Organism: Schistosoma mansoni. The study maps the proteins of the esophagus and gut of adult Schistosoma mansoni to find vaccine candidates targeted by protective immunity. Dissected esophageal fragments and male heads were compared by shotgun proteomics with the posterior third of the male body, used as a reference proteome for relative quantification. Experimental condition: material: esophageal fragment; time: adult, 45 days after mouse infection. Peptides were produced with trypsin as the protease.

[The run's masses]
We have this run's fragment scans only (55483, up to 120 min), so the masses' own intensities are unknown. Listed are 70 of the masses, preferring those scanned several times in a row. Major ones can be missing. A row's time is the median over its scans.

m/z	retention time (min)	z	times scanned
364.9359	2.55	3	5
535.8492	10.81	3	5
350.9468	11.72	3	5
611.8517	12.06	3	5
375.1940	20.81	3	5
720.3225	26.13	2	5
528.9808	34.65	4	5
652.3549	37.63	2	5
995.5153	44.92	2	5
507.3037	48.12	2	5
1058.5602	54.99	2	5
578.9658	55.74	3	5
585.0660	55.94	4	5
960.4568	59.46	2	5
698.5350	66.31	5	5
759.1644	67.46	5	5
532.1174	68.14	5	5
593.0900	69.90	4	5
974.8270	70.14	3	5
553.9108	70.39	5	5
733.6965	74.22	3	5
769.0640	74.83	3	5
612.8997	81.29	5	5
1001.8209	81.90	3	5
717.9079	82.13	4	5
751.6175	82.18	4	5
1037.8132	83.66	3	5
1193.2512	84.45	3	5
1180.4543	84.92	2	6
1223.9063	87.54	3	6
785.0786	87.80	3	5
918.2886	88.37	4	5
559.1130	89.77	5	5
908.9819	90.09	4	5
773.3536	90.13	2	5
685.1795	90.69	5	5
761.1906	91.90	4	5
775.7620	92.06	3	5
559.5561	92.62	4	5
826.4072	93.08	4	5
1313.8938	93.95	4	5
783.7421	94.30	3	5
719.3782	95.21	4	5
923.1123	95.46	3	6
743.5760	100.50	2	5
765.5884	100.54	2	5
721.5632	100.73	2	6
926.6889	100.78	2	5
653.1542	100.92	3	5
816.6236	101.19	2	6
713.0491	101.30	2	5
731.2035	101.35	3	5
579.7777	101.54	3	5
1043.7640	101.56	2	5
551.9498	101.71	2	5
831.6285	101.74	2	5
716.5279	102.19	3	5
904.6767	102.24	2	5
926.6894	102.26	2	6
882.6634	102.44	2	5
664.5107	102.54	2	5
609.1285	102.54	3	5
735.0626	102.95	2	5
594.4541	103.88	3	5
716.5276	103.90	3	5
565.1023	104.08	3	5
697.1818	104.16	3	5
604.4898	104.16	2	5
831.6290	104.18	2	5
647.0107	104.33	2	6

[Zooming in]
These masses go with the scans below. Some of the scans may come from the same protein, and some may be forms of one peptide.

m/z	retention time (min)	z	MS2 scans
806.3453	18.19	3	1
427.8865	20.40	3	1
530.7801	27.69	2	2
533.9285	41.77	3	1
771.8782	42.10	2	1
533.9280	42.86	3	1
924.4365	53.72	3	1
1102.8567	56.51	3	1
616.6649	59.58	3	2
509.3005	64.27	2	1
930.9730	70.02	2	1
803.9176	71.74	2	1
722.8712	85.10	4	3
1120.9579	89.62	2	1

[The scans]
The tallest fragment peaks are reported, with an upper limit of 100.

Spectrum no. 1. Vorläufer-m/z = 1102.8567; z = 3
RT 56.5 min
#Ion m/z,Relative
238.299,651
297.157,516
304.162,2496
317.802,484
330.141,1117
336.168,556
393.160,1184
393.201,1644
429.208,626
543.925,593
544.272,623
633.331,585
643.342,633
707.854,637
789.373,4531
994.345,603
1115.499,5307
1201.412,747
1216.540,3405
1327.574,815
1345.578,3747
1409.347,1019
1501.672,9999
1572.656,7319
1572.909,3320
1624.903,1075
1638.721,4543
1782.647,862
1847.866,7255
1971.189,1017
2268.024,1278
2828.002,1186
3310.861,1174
Candidate: LTSQNVDDGNGPFLPIHGVETPNDNELEER
How sure: 0.90
Close rivals: -
Protein: Phosphodiesterase (PDE4A, A0A3Q0KMA3)
Peaks accounted for:
m/z 304.162: y2
m/z 330.141: internal-SQN
m/z 429.208: internal-SQNV
m/z 544.272: b5
m/z 633.331: internal-PIHGVE
m/z 643.342: b6
m/z 789.373: y6
m/z 1115.499: y9
m/z 1216.540: y10
m/z 1327.574: b13-H2O
m/z 1345.578: b13
m/z 1501.672: y13
m/z 1638.721: y14

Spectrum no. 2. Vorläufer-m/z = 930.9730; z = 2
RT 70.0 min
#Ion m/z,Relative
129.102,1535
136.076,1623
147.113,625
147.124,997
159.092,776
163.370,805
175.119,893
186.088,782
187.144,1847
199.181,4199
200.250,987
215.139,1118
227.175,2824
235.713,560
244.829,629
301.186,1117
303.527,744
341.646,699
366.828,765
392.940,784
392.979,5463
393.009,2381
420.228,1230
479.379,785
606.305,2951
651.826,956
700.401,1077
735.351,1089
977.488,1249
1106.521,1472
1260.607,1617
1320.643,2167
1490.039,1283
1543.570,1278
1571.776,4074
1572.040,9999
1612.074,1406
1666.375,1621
Candidate: IIANETLEELEWC(+57.02)LK
How sure: 0.99
Close rivals: -
Protein: Phosphodiesterase (PDE4A, A0A3Q0KMA3)
Peaks accounted for:
m/z 129.102: y1-H2O
m/z 147.113: y1
m/z 159.092: W immonium
m/z 199.181: a2
m/z 227.175: b2
m/z 420.228: y3
m/z 606.305: y4
m/z 651.826: y10-H2O++
m/z 735.351: y5
m/z 977.488: y7
m/z 1106.521: y8
m/z 1320.643: y10

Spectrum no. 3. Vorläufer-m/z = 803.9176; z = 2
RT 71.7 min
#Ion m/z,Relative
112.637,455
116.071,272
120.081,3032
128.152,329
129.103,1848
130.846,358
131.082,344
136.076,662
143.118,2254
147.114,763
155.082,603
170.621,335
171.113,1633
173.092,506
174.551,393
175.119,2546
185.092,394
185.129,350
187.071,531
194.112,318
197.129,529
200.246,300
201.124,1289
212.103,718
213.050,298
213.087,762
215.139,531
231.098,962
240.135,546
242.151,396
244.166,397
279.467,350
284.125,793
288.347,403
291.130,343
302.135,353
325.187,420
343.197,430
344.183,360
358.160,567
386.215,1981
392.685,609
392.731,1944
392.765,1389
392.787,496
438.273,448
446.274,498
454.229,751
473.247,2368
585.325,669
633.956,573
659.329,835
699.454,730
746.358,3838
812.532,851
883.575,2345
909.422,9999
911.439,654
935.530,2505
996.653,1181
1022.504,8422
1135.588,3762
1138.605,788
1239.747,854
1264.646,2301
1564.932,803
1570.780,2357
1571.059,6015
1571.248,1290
Candidate: GLATEILYC(+57.02)LSPNR
How sure: 0.99
Close rivals: -
Protein: EKC/KEOPS complex subunit CGI121 (A0A5K4F1A2)
Peaks accounted for:
m/z 136.076: Y immonium
m/z 143.118: a2
m/z 155.082: internal-AT-H2O
m/z 171.113: b2
m/z 173.092: internal-AT
m/z 175.119: y1
m/z 185.092: internal-SP
m/z 185.129: internal-LA
m/z 201.124: internal-LS
m/z 212.103: internal-PN
m/z 213.087: internal-TE-H2O
m/z 231.098: internal-TE
m/z 242.151: b3
m/z 284.125: internal-ATE-H2O
m/z 302.135: internal-ATE
m/z 325.187: b4-H2O
m/z 343.197: b4
m/z 344.183: internal-TEI
m/z 386.215: y3
m/z 454.229: b5-H2O
m/z 473.247: y4
m/z 585.325: b6
m/z 746.358: y6
m/z 909.422: y7
m/z 1022.504: y8
m/z 1135.588: y9
m/z 1264.646: y10

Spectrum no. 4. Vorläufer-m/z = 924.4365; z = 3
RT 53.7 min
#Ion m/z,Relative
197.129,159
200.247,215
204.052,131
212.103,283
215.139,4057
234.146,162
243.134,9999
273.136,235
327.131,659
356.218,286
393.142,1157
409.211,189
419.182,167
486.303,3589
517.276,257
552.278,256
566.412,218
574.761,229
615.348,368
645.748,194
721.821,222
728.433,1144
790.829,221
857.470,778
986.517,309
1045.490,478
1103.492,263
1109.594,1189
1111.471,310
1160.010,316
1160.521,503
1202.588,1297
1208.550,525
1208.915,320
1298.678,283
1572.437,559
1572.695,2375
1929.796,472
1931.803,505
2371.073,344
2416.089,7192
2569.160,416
Candidate: IEIPNDNEEVRMESEEEIEPTLR
How sure: 0.90
Close rivals: -
Protein: Smp_200800 (G4V9Y2)
Peaks accounted for:
m/z 212.103: internal-PN
m/z 215.139: a2
m/z 243.134: b2
m/z 327.131: internal-PND
m/z 356.218: b3
m/z 486.303: y4
m/z 615.348: y5
m/z 728.433: y6
m/z 857.470: y7
m/z 986.517: y8
m/z 1045.490: y17++
m/z 1202.588: y10
m/z 1208.550: y20++
m/z 2416.089: y20

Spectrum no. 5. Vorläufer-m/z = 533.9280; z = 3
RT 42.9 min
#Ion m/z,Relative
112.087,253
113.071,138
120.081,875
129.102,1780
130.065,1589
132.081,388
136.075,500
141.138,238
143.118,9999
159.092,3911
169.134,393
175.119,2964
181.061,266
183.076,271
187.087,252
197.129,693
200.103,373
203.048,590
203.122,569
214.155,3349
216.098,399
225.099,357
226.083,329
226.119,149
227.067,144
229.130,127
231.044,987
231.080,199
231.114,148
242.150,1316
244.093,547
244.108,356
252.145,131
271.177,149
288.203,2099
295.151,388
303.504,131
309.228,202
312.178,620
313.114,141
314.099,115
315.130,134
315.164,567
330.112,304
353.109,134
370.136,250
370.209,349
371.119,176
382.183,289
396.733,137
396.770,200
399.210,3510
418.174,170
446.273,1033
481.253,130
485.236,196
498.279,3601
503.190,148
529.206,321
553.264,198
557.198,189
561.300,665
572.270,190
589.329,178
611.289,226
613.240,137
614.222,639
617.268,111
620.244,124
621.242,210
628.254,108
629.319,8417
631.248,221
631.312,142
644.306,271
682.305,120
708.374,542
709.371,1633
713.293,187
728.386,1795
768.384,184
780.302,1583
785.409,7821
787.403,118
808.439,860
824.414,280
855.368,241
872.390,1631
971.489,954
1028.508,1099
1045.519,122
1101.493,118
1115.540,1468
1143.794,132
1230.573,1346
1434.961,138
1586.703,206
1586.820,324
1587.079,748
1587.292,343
Candidate: (+57.02)-LAQDSGWGVMVSHR
How sure: 0.70
Close rivals: -
Protein: Enolase (ENO, Q27877), if the peptide is right
Peaks accounted for:
m/z 112.087: R-NH3 immonium
m/z 143.118: a1
m/z 159.092: W immonium
m/z 175.119: y1
m/z 200.103: internal-AQ
m/z 203.122: internal-VM-CO
m/z 214.155: a2
m/z 216.098: internal-QD-CO
m/z 225.099: internal-SH
m/z 231.114: internal-VM
m/z 242.150: b2
m/z 244.093: internal-QD
m/z 244.108: internal-GW
m/z 295.151: y2-NH3
m/z 312.178: y2
m/z 315.130: internal-AQD
m/z 315.164: y5++
m/z 370.209: b3
m/z 382.183: y3-NH3
m/z 399.210: y3
m/z 481.253: y4-NH3
m/z 485.236: b4
m/z 498.279: y4
m/z 572.270: b5
m/z 629.319: y5
m/z 728.386: y6
m/z 768.384: y7-NH3
m/z 785.409: y7
m/z 855.368: b8-NH3
m/z 872.390: b8
m/z 971.489: y8
m/z 1028.508: y9
m/z 1115.540: y10
m/z 1230.573: y11

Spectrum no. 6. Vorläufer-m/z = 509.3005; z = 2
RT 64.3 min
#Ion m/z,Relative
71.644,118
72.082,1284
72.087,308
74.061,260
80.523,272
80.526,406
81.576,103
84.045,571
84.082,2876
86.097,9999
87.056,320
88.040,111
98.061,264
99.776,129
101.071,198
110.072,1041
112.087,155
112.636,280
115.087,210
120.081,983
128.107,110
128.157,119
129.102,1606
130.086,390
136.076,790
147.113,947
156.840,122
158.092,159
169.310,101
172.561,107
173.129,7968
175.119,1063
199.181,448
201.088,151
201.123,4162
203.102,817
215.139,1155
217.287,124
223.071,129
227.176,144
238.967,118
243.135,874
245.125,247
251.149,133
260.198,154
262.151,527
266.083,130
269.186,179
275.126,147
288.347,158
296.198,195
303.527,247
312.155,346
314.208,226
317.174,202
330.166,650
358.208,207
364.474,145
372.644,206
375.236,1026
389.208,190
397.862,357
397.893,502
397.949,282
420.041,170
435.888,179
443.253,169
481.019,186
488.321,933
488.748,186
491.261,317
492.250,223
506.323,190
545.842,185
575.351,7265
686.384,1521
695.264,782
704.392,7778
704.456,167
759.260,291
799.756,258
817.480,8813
Candidate: SLLESILSR
How sure: 0.99
Close rivals: -
Protein: EKC/KEOPS complex subunit CGI121 (A0A5K4F1A2)
Peaks accounted for:
m/z 84.045: E-H2O immonium
m/z 86.097: L/I immonium
m/z 112.087: R-NH3 immonium
m/z 158.092: y1-NH3
m/z 173.129: a2
m/z 175.119: y1
m/z 199.181: internal-LL-CO
m/z 201.123: b2
m/z 215.139: internal-LE-CO
m/z 227.176: internal-LL
m/z 243.135: internal-LE
m/z 245.125: y2-NH3
m/z 262.151: y2
m/z 296.198: b3-H2O
m/z 312.155: internal-LES-H2O
m/z 314.208: b3
m/z 330.166: internal-LES
m/z 358.208: y3-NH3
m/z 375.236: y3
m/z 443.253: b4
m/z 488.321: y4
m/z 575.351: y5
m/z 686.384: y6-H2O
m/z 704.392: y6
m/z 817.480: y7

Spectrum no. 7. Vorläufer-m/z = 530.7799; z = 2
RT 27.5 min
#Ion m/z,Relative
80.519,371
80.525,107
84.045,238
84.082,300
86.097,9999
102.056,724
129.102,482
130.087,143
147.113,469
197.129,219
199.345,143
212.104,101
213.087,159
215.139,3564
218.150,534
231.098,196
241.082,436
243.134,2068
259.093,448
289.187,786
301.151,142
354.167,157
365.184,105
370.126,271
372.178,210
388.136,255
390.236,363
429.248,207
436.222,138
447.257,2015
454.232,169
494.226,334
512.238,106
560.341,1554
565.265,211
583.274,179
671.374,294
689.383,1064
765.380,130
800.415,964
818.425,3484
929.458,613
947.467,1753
Candidate: IEEELGTAAK
How sure: 0.99
Close rivals: -
Protein: Enolase (ENO, Q27877)
Peaks accounted for:
m/z 84.045: E-H2O immonium
m/z 84.082: K-NH3 immonium
m/z 86.097: L/I immonium
m/z 102.056: E immonium
m/z 129.102: y1-H2O
m/z 130.087: y1-NH3
m/z 147.113: y1
m/z 215.139: a2
m/z 218.150: y2
m/z 231.098: internal-EE-CO
m/z 241.082: internal-EE-H2O
m/z 243.134: b2
m/z 259.093: internal-EE
m/z 289.187: y3
m/z 301.151: internal-GTAA
m/z 354.167: b3-H2O
m/z 370.126: internal-EEE-H2O
m/z 372.178: b3
m/z 388.136: internal-EEE
m/z 390.236: y4
m/z 429.248: y5-H2O
m/z 447.257: y5
m/z 560.341: y6
m/z 671.374: y7-H2O
m/z 689.383: y7
m/z 800.415: y8-H2O
m/z 818.425: y8
m/z 929.458: y9-H2O
m/z 947.467: y9

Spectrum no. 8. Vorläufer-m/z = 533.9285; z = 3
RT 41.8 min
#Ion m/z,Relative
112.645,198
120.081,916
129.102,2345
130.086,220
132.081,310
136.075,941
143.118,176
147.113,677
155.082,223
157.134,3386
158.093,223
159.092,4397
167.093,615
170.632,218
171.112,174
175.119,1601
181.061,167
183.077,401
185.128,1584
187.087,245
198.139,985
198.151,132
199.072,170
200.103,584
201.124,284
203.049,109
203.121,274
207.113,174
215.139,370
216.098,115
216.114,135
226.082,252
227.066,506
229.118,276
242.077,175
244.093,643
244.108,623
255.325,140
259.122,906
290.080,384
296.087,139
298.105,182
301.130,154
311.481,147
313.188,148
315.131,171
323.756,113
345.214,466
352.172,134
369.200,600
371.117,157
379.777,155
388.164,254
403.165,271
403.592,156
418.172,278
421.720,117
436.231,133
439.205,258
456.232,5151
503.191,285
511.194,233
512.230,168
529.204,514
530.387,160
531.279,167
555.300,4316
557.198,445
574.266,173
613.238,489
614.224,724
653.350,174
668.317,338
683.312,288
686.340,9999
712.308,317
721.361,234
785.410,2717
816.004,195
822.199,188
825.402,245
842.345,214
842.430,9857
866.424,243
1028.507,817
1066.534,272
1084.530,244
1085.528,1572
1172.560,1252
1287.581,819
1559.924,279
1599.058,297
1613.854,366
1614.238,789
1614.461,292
Candidate: LAQDSGWGVMVSH(+57.02)R
How sure: 0.90
Close rivals: -
Protein: Enolase (ENO, Q27877)
Peaks accounted for:
m/z 157.134: a2
m/z 158.093: y1-NH3
m/z 159.092: W immonium
m/z 175.119: y1
m/z 185.128: b2
m/z 200.103: internal-AQ
m/z 216.098: internal-QD-CO
m/z 216.114: internal-GW-CO
m/z 244.093: internal-QD
m/z 244.108: internal-GW
m/z 301.130: internal-GWG
m/z 313.188: b3
m/z 315.131: internal-AQD
m/z 352.172: y2-NH3
m/z 369.200: y2
m/z 388.164: internal-SGWG
m/z 421.720: y7++
m/z 439.205: y3-NH3
m/z 456.232: y3
m/z 512.230: internal-MVSH(+57.02)
m/z 555.300: y4
m/z 686.340: y5
m/z 785.410: y6
m/z 825.402: y7-NH3
m/z 842.430: y7
m/z 1028.507: y8
m/z 1085.528: y9
m/z 1172.560: y10
m/z 1287.581: y11

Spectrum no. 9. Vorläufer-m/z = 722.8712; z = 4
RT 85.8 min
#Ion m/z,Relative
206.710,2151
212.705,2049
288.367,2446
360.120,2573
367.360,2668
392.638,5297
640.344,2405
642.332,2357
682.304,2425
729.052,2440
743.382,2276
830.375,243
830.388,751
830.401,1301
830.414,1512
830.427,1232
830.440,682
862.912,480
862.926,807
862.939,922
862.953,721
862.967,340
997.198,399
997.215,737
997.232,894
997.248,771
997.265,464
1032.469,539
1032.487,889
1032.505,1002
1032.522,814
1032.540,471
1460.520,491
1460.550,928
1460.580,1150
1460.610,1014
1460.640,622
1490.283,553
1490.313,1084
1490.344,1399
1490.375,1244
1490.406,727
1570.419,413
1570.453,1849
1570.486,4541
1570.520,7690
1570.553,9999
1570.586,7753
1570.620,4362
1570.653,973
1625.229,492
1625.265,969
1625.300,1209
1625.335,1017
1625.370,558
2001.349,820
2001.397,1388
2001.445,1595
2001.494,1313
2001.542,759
Candidate: WTEQHRNLVYILMDSYRHAQSLK
How sure: 0.40
Close rivals: NHIMEHLEEVILGQVLTTSTGQNPAR via the M+1 peak [0.20]
Different peptides fit this precursor.
Protein: Fmp27_GFWDK domain-containing protein (A0A5K4FEL3), if the peptide is right
Peaks accounted for, assuming the first:
m/z 682.304: b5
m/z 862.939: y14++

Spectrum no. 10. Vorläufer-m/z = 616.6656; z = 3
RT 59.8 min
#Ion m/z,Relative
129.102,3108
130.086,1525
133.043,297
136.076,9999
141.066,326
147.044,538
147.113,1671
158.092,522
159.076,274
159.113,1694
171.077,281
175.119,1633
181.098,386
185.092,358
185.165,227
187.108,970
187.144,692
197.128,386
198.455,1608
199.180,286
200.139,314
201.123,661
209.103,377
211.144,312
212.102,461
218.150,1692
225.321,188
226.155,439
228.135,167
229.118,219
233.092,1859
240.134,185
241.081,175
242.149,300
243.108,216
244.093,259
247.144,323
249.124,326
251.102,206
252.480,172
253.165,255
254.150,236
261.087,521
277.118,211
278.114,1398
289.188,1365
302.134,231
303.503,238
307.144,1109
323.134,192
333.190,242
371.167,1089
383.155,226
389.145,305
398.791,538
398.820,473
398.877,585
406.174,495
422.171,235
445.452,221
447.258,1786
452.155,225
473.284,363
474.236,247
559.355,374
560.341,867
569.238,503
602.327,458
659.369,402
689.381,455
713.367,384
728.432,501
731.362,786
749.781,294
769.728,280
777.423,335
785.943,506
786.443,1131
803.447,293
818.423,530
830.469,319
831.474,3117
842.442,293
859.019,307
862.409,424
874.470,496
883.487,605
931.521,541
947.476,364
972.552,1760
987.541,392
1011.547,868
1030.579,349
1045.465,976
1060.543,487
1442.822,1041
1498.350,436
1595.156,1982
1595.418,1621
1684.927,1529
Relative to scan 7, the neutral mass is about 787.43 Da heavier. Shared peaks include that scan's y1, y2, y3, y5, y6, y7, y8 and y9. Moved by the same mass: that scan's b2 to 1030.579 (b8 here).
Candidate: YNQLLRIEEELGTAAK
How sure: 0.99
Close rivals: -
Protein: Enolase (ENO, Q27877)
Peaks accounted for:
m/z 129.102: y1-H2O
m/z 130.086: y1-NH3
m/z 136.076: Y immonium
m/z 147.113: y1
m/z 187.108: y4-NH3++
m/z 200.139: y2-H2O
m/z 201.123: y2-NH3
m/z 218.150: y2
m/z 261.087: b2-NH3
m/z 278.114: b2
m/z 289.188: y3
m/z 389.145: b3-NH3
m/z 406.174: b3
m/z 447.258: y5
m/z 474.236: y9++
m/z 560.341: y6
m/z 689.381: y7
m/z 777.423: y14-NH3++
m/z 785.943: y14++
m/z 818.423: y8
m/z 842.442: b15-H2O++
m/z 947.476: y9
m/z 1030.579: b8
m/z 1060.543: y10
m/z 1442.822: y13
m/z 1684.927: y15

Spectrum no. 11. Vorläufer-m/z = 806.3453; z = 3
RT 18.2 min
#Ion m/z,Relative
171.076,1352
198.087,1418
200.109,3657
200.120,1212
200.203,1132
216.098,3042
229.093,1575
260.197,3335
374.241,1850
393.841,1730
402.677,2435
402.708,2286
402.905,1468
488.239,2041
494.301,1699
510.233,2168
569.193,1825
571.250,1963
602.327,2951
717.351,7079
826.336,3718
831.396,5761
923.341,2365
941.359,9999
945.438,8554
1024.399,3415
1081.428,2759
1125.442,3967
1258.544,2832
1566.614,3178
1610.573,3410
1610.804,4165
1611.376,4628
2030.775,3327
Candidate: ASVDHNSDDTTNTNNNDNNNLK
How sure: 0.90
Close rivals: -
Protein: Protein kinase domain-containing protein (G4VIJ5)
Peaks accounted for:
m/z 198.087: internal-TN-H2O
m/z 216.098: internal-TN
m/z 229.093: internal-NN
m/z 260.197: y2
m/z 374.241: y3
m/z 510.233: b5
m/z 602.327: y5
m/z 717.351: y6
m/z 826.336: b8
m/z 831.396: y7
m/z 941.359: b9
m/z 945.438: y8
m/z 1024.399: b10-H2O
m/z 1125.442: b11-H2O

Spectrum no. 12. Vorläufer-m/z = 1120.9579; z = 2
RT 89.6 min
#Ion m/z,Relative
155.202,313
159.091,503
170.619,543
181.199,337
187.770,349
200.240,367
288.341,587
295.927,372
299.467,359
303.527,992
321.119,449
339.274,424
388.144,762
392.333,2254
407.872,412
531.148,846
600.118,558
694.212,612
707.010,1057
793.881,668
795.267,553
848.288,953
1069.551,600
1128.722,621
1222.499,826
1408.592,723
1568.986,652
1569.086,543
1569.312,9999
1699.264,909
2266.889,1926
Candidate: (-17.03)-QSGDC(+57.02)YTALKDWC(+57.02)SC(+57.02)FIF
How sure: 0.90
Close rivals: -
Protein: Barrier-to-autointegration factor-like protein (G4V9G9)
Peaks accounted for:
m/z 159.091: W immonium
m/z 531.148: b5
m/z 694.212: b6
m/z 795.267: b7
m/z 848.288: b8-H2O
m/z 1222.499: b11
m/z 1408.592: b12

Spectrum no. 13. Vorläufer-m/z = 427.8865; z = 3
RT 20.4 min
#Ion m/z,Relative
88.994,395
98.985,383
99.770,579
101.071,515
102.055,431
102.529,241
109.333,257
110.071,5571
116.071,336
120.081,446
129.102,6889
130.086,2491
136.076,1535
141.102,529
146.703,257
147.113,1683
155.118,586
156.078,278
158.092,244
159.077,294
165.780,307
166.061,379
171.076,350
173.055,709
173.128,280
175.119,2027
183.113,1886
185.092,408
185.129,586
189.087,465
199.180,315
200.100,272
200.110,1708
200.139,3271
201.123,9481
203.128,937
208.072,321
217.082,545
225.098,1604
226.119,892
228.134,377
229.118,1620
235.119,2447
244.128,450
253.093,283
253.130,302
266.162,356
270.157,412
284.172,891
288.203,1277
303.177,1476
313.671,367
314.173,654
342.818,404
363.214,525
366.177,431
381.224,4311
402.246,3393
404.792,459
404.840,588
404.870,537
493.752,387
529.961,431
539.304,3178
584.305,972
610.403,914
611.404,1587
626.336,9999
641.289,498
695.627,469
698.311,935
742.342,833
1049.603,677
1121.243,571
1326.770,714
Candidate: NLIDKSDDPHK
How sure: 0.95
Close rivals: -
Protein: EKC/KEOPS complex subunit CGI121 (A0A5K4F1A2)
Peaks accounted for:
m/z 110.071: H immonium
m/z 129.102: y1-H2O
m/z 130.086: y1-NH3
m/z 147.113: y1
m/z 200.139: a2
m/z 228.134: b2
m/z 266.162: y2-H2O
m/z 284.172: y2
m/z 363.214: y3-H2O
m/z 381.224: y3
m/z 584.305: y10++
m/z 698.311: y6

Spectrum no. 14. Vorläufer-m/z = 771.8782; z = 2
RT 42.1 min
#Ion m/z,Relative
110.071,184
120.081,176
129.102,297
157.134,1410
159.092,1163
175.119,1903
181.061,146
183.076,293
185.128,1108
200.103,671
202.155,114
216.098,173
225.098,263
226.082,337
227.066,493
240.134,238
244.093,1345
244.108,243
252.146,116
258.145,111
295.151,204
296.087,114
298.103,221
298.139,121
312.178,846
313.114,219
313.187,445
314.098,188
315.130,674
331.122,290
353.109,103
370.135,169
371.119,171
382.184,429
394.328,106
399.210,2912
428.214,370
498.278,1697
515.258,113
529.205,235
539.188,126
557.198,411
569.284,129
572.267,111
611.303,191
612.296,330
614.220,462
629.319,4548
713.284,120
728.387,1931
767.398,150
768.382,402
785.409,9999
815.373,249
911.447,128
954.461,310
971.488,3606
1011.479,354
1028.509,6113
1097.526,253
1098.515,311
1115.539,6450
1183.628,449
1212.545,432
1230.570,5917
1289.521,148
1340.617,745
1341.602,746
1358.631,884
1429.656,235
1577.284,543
Against scan 8, the neutral mass is about 57.02 Da lighter. Recurring here: scan 8's b2, b3 and y1. Moved by the same mass: scan 8's y2 to 312.178, y3 to 399.210, y4 to 498.278, y5 to 629.319, y6 to 728.387.
Candidate: LAQDSGWGVMVSHR
How sure: 0.99
Close rivals: -
Protein: Enolase (ENO, Q27877)
Peaks accounted for:
m/z 110.071: H immonium
m/z 157.134: a2
m/z 159.092: W immonium
m/z 175.119: y1
m/z 185.128: b2
m/z 200.103: internal-AQ
m/z 216.098: internal-QD-CO
m/z 225.098: internal-SH
m/z 244.093: internal-QD
m/z 244.108: internal-GW
m/z 295.151: y2-NH3
m/z 312.178: y2
m/z 313.114: internal-QDS-H2O
m/z 313.187: b3
m/z 315.130: internal-AQD
m/z 331.122: internal-QDS
m/z 382.184: y3-NH3
m/z 399.210: y3
m/z 428.214: b4
m/z 498.278: y4
m/z 572.267: b6
m/z 611.303: y5-H2O
m/z 612.296: y5-NH3
m/z 629.319: y5
m/z 728.387: y6
m/z 767.398: y7-H2O
m/z 768.382: y7-NH3
m/z 785.409: y7
m/z 815.373: b8
m/z 954.461: y8-NH3
m/z 971.488: y8
m/z 1011.479: y9-NH3
m/z 1028.509: y9
m/z 1097.526: y10-H2O
m/z 1098.515: y10-NH3
m/z 1115.539: y10
m/z 1230.570: y11
m/z 1340.617: y12-H2O
m/z 1341.602: y12-NH3
m/z 1358.631: y12
m/z 1429.656: y13

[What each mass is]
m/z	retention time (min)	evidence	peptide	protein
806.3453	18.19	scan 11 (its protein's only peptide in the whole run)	ASVDHNSDDTTNTNNNDNNNLK	Protein kinase domain-containing protein (G4VIJ5) (rests on one peptide)
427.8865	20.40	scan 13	NLIDKSDDPHK	EKC/KEOPS complex subunit CGI121 (A0A5K4F1A2)
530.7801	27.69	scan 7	IEEELGTAAK	ENO
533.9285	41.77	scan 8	LAQDSGWGVMVSH(+57.02)R	ENO
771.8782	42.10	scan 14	LAQDSGWGVMVSHR	ENO
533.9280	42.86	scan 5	(+57.02)-LAQDSGWGVMVSHR (uncertain)	ENO, if the peptide is right
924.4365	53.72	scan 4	IEIPNDNEEVRMESEEEIEPTLR	Smp_200800 (G4V9Y2)
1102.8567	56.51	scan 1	LTSQNVDDGNGPFLPIHGVETPNDNELEER	PDE4A
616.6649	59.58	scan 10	YNQLLRIEEELGTAAK	ENO
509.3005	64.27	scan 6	SLLESILSR	EKC/KEOPS complex subunit CGI121 (A0A5K4F1A2)
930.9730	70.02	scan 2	IIANETLEELEWC(+57.02)LK	PDE4A
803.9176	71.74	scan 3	GLATEILYC(+57.02)LSPNR	EKC/KEOPS complex subunit CGI121 (A0A5K4F1A2)
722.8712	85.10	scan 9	WTEQHRNLVYILMDSYRHAQSLK (only a guess)	Fmp27_GFWDK domain-containing protein (A0A5K4FEL3), if the peptide is right
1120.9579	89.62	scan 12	(-17.03)-QSGDC(+57.02)YTALKDWC(+57.02)SC(+57.02)FIF	Barrier-to-autointegration factor-like protein (G4V9G9)

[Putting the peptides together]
- Scans 1 and 2: 2 peptides of Phosphodiesterase (PDE4A, A0A3Q0KMA3). These scans cover residues 153-167 and 322-351 of its 699 residues.
- Scans 3, 6 and 13: 3 peptides of EKC/KEOPS complex subunit CGI121 (A0A5K4F1A2). These scans cover residues 86-99 and 177-196 of its 205 residues.
- Scans 7, 8, 10 and 14: 3 peptides of Enolase (ENO, Q27877). These scans cover residues 360-373 and 408-423 of its 434 residues. Scan 5 may belong here too.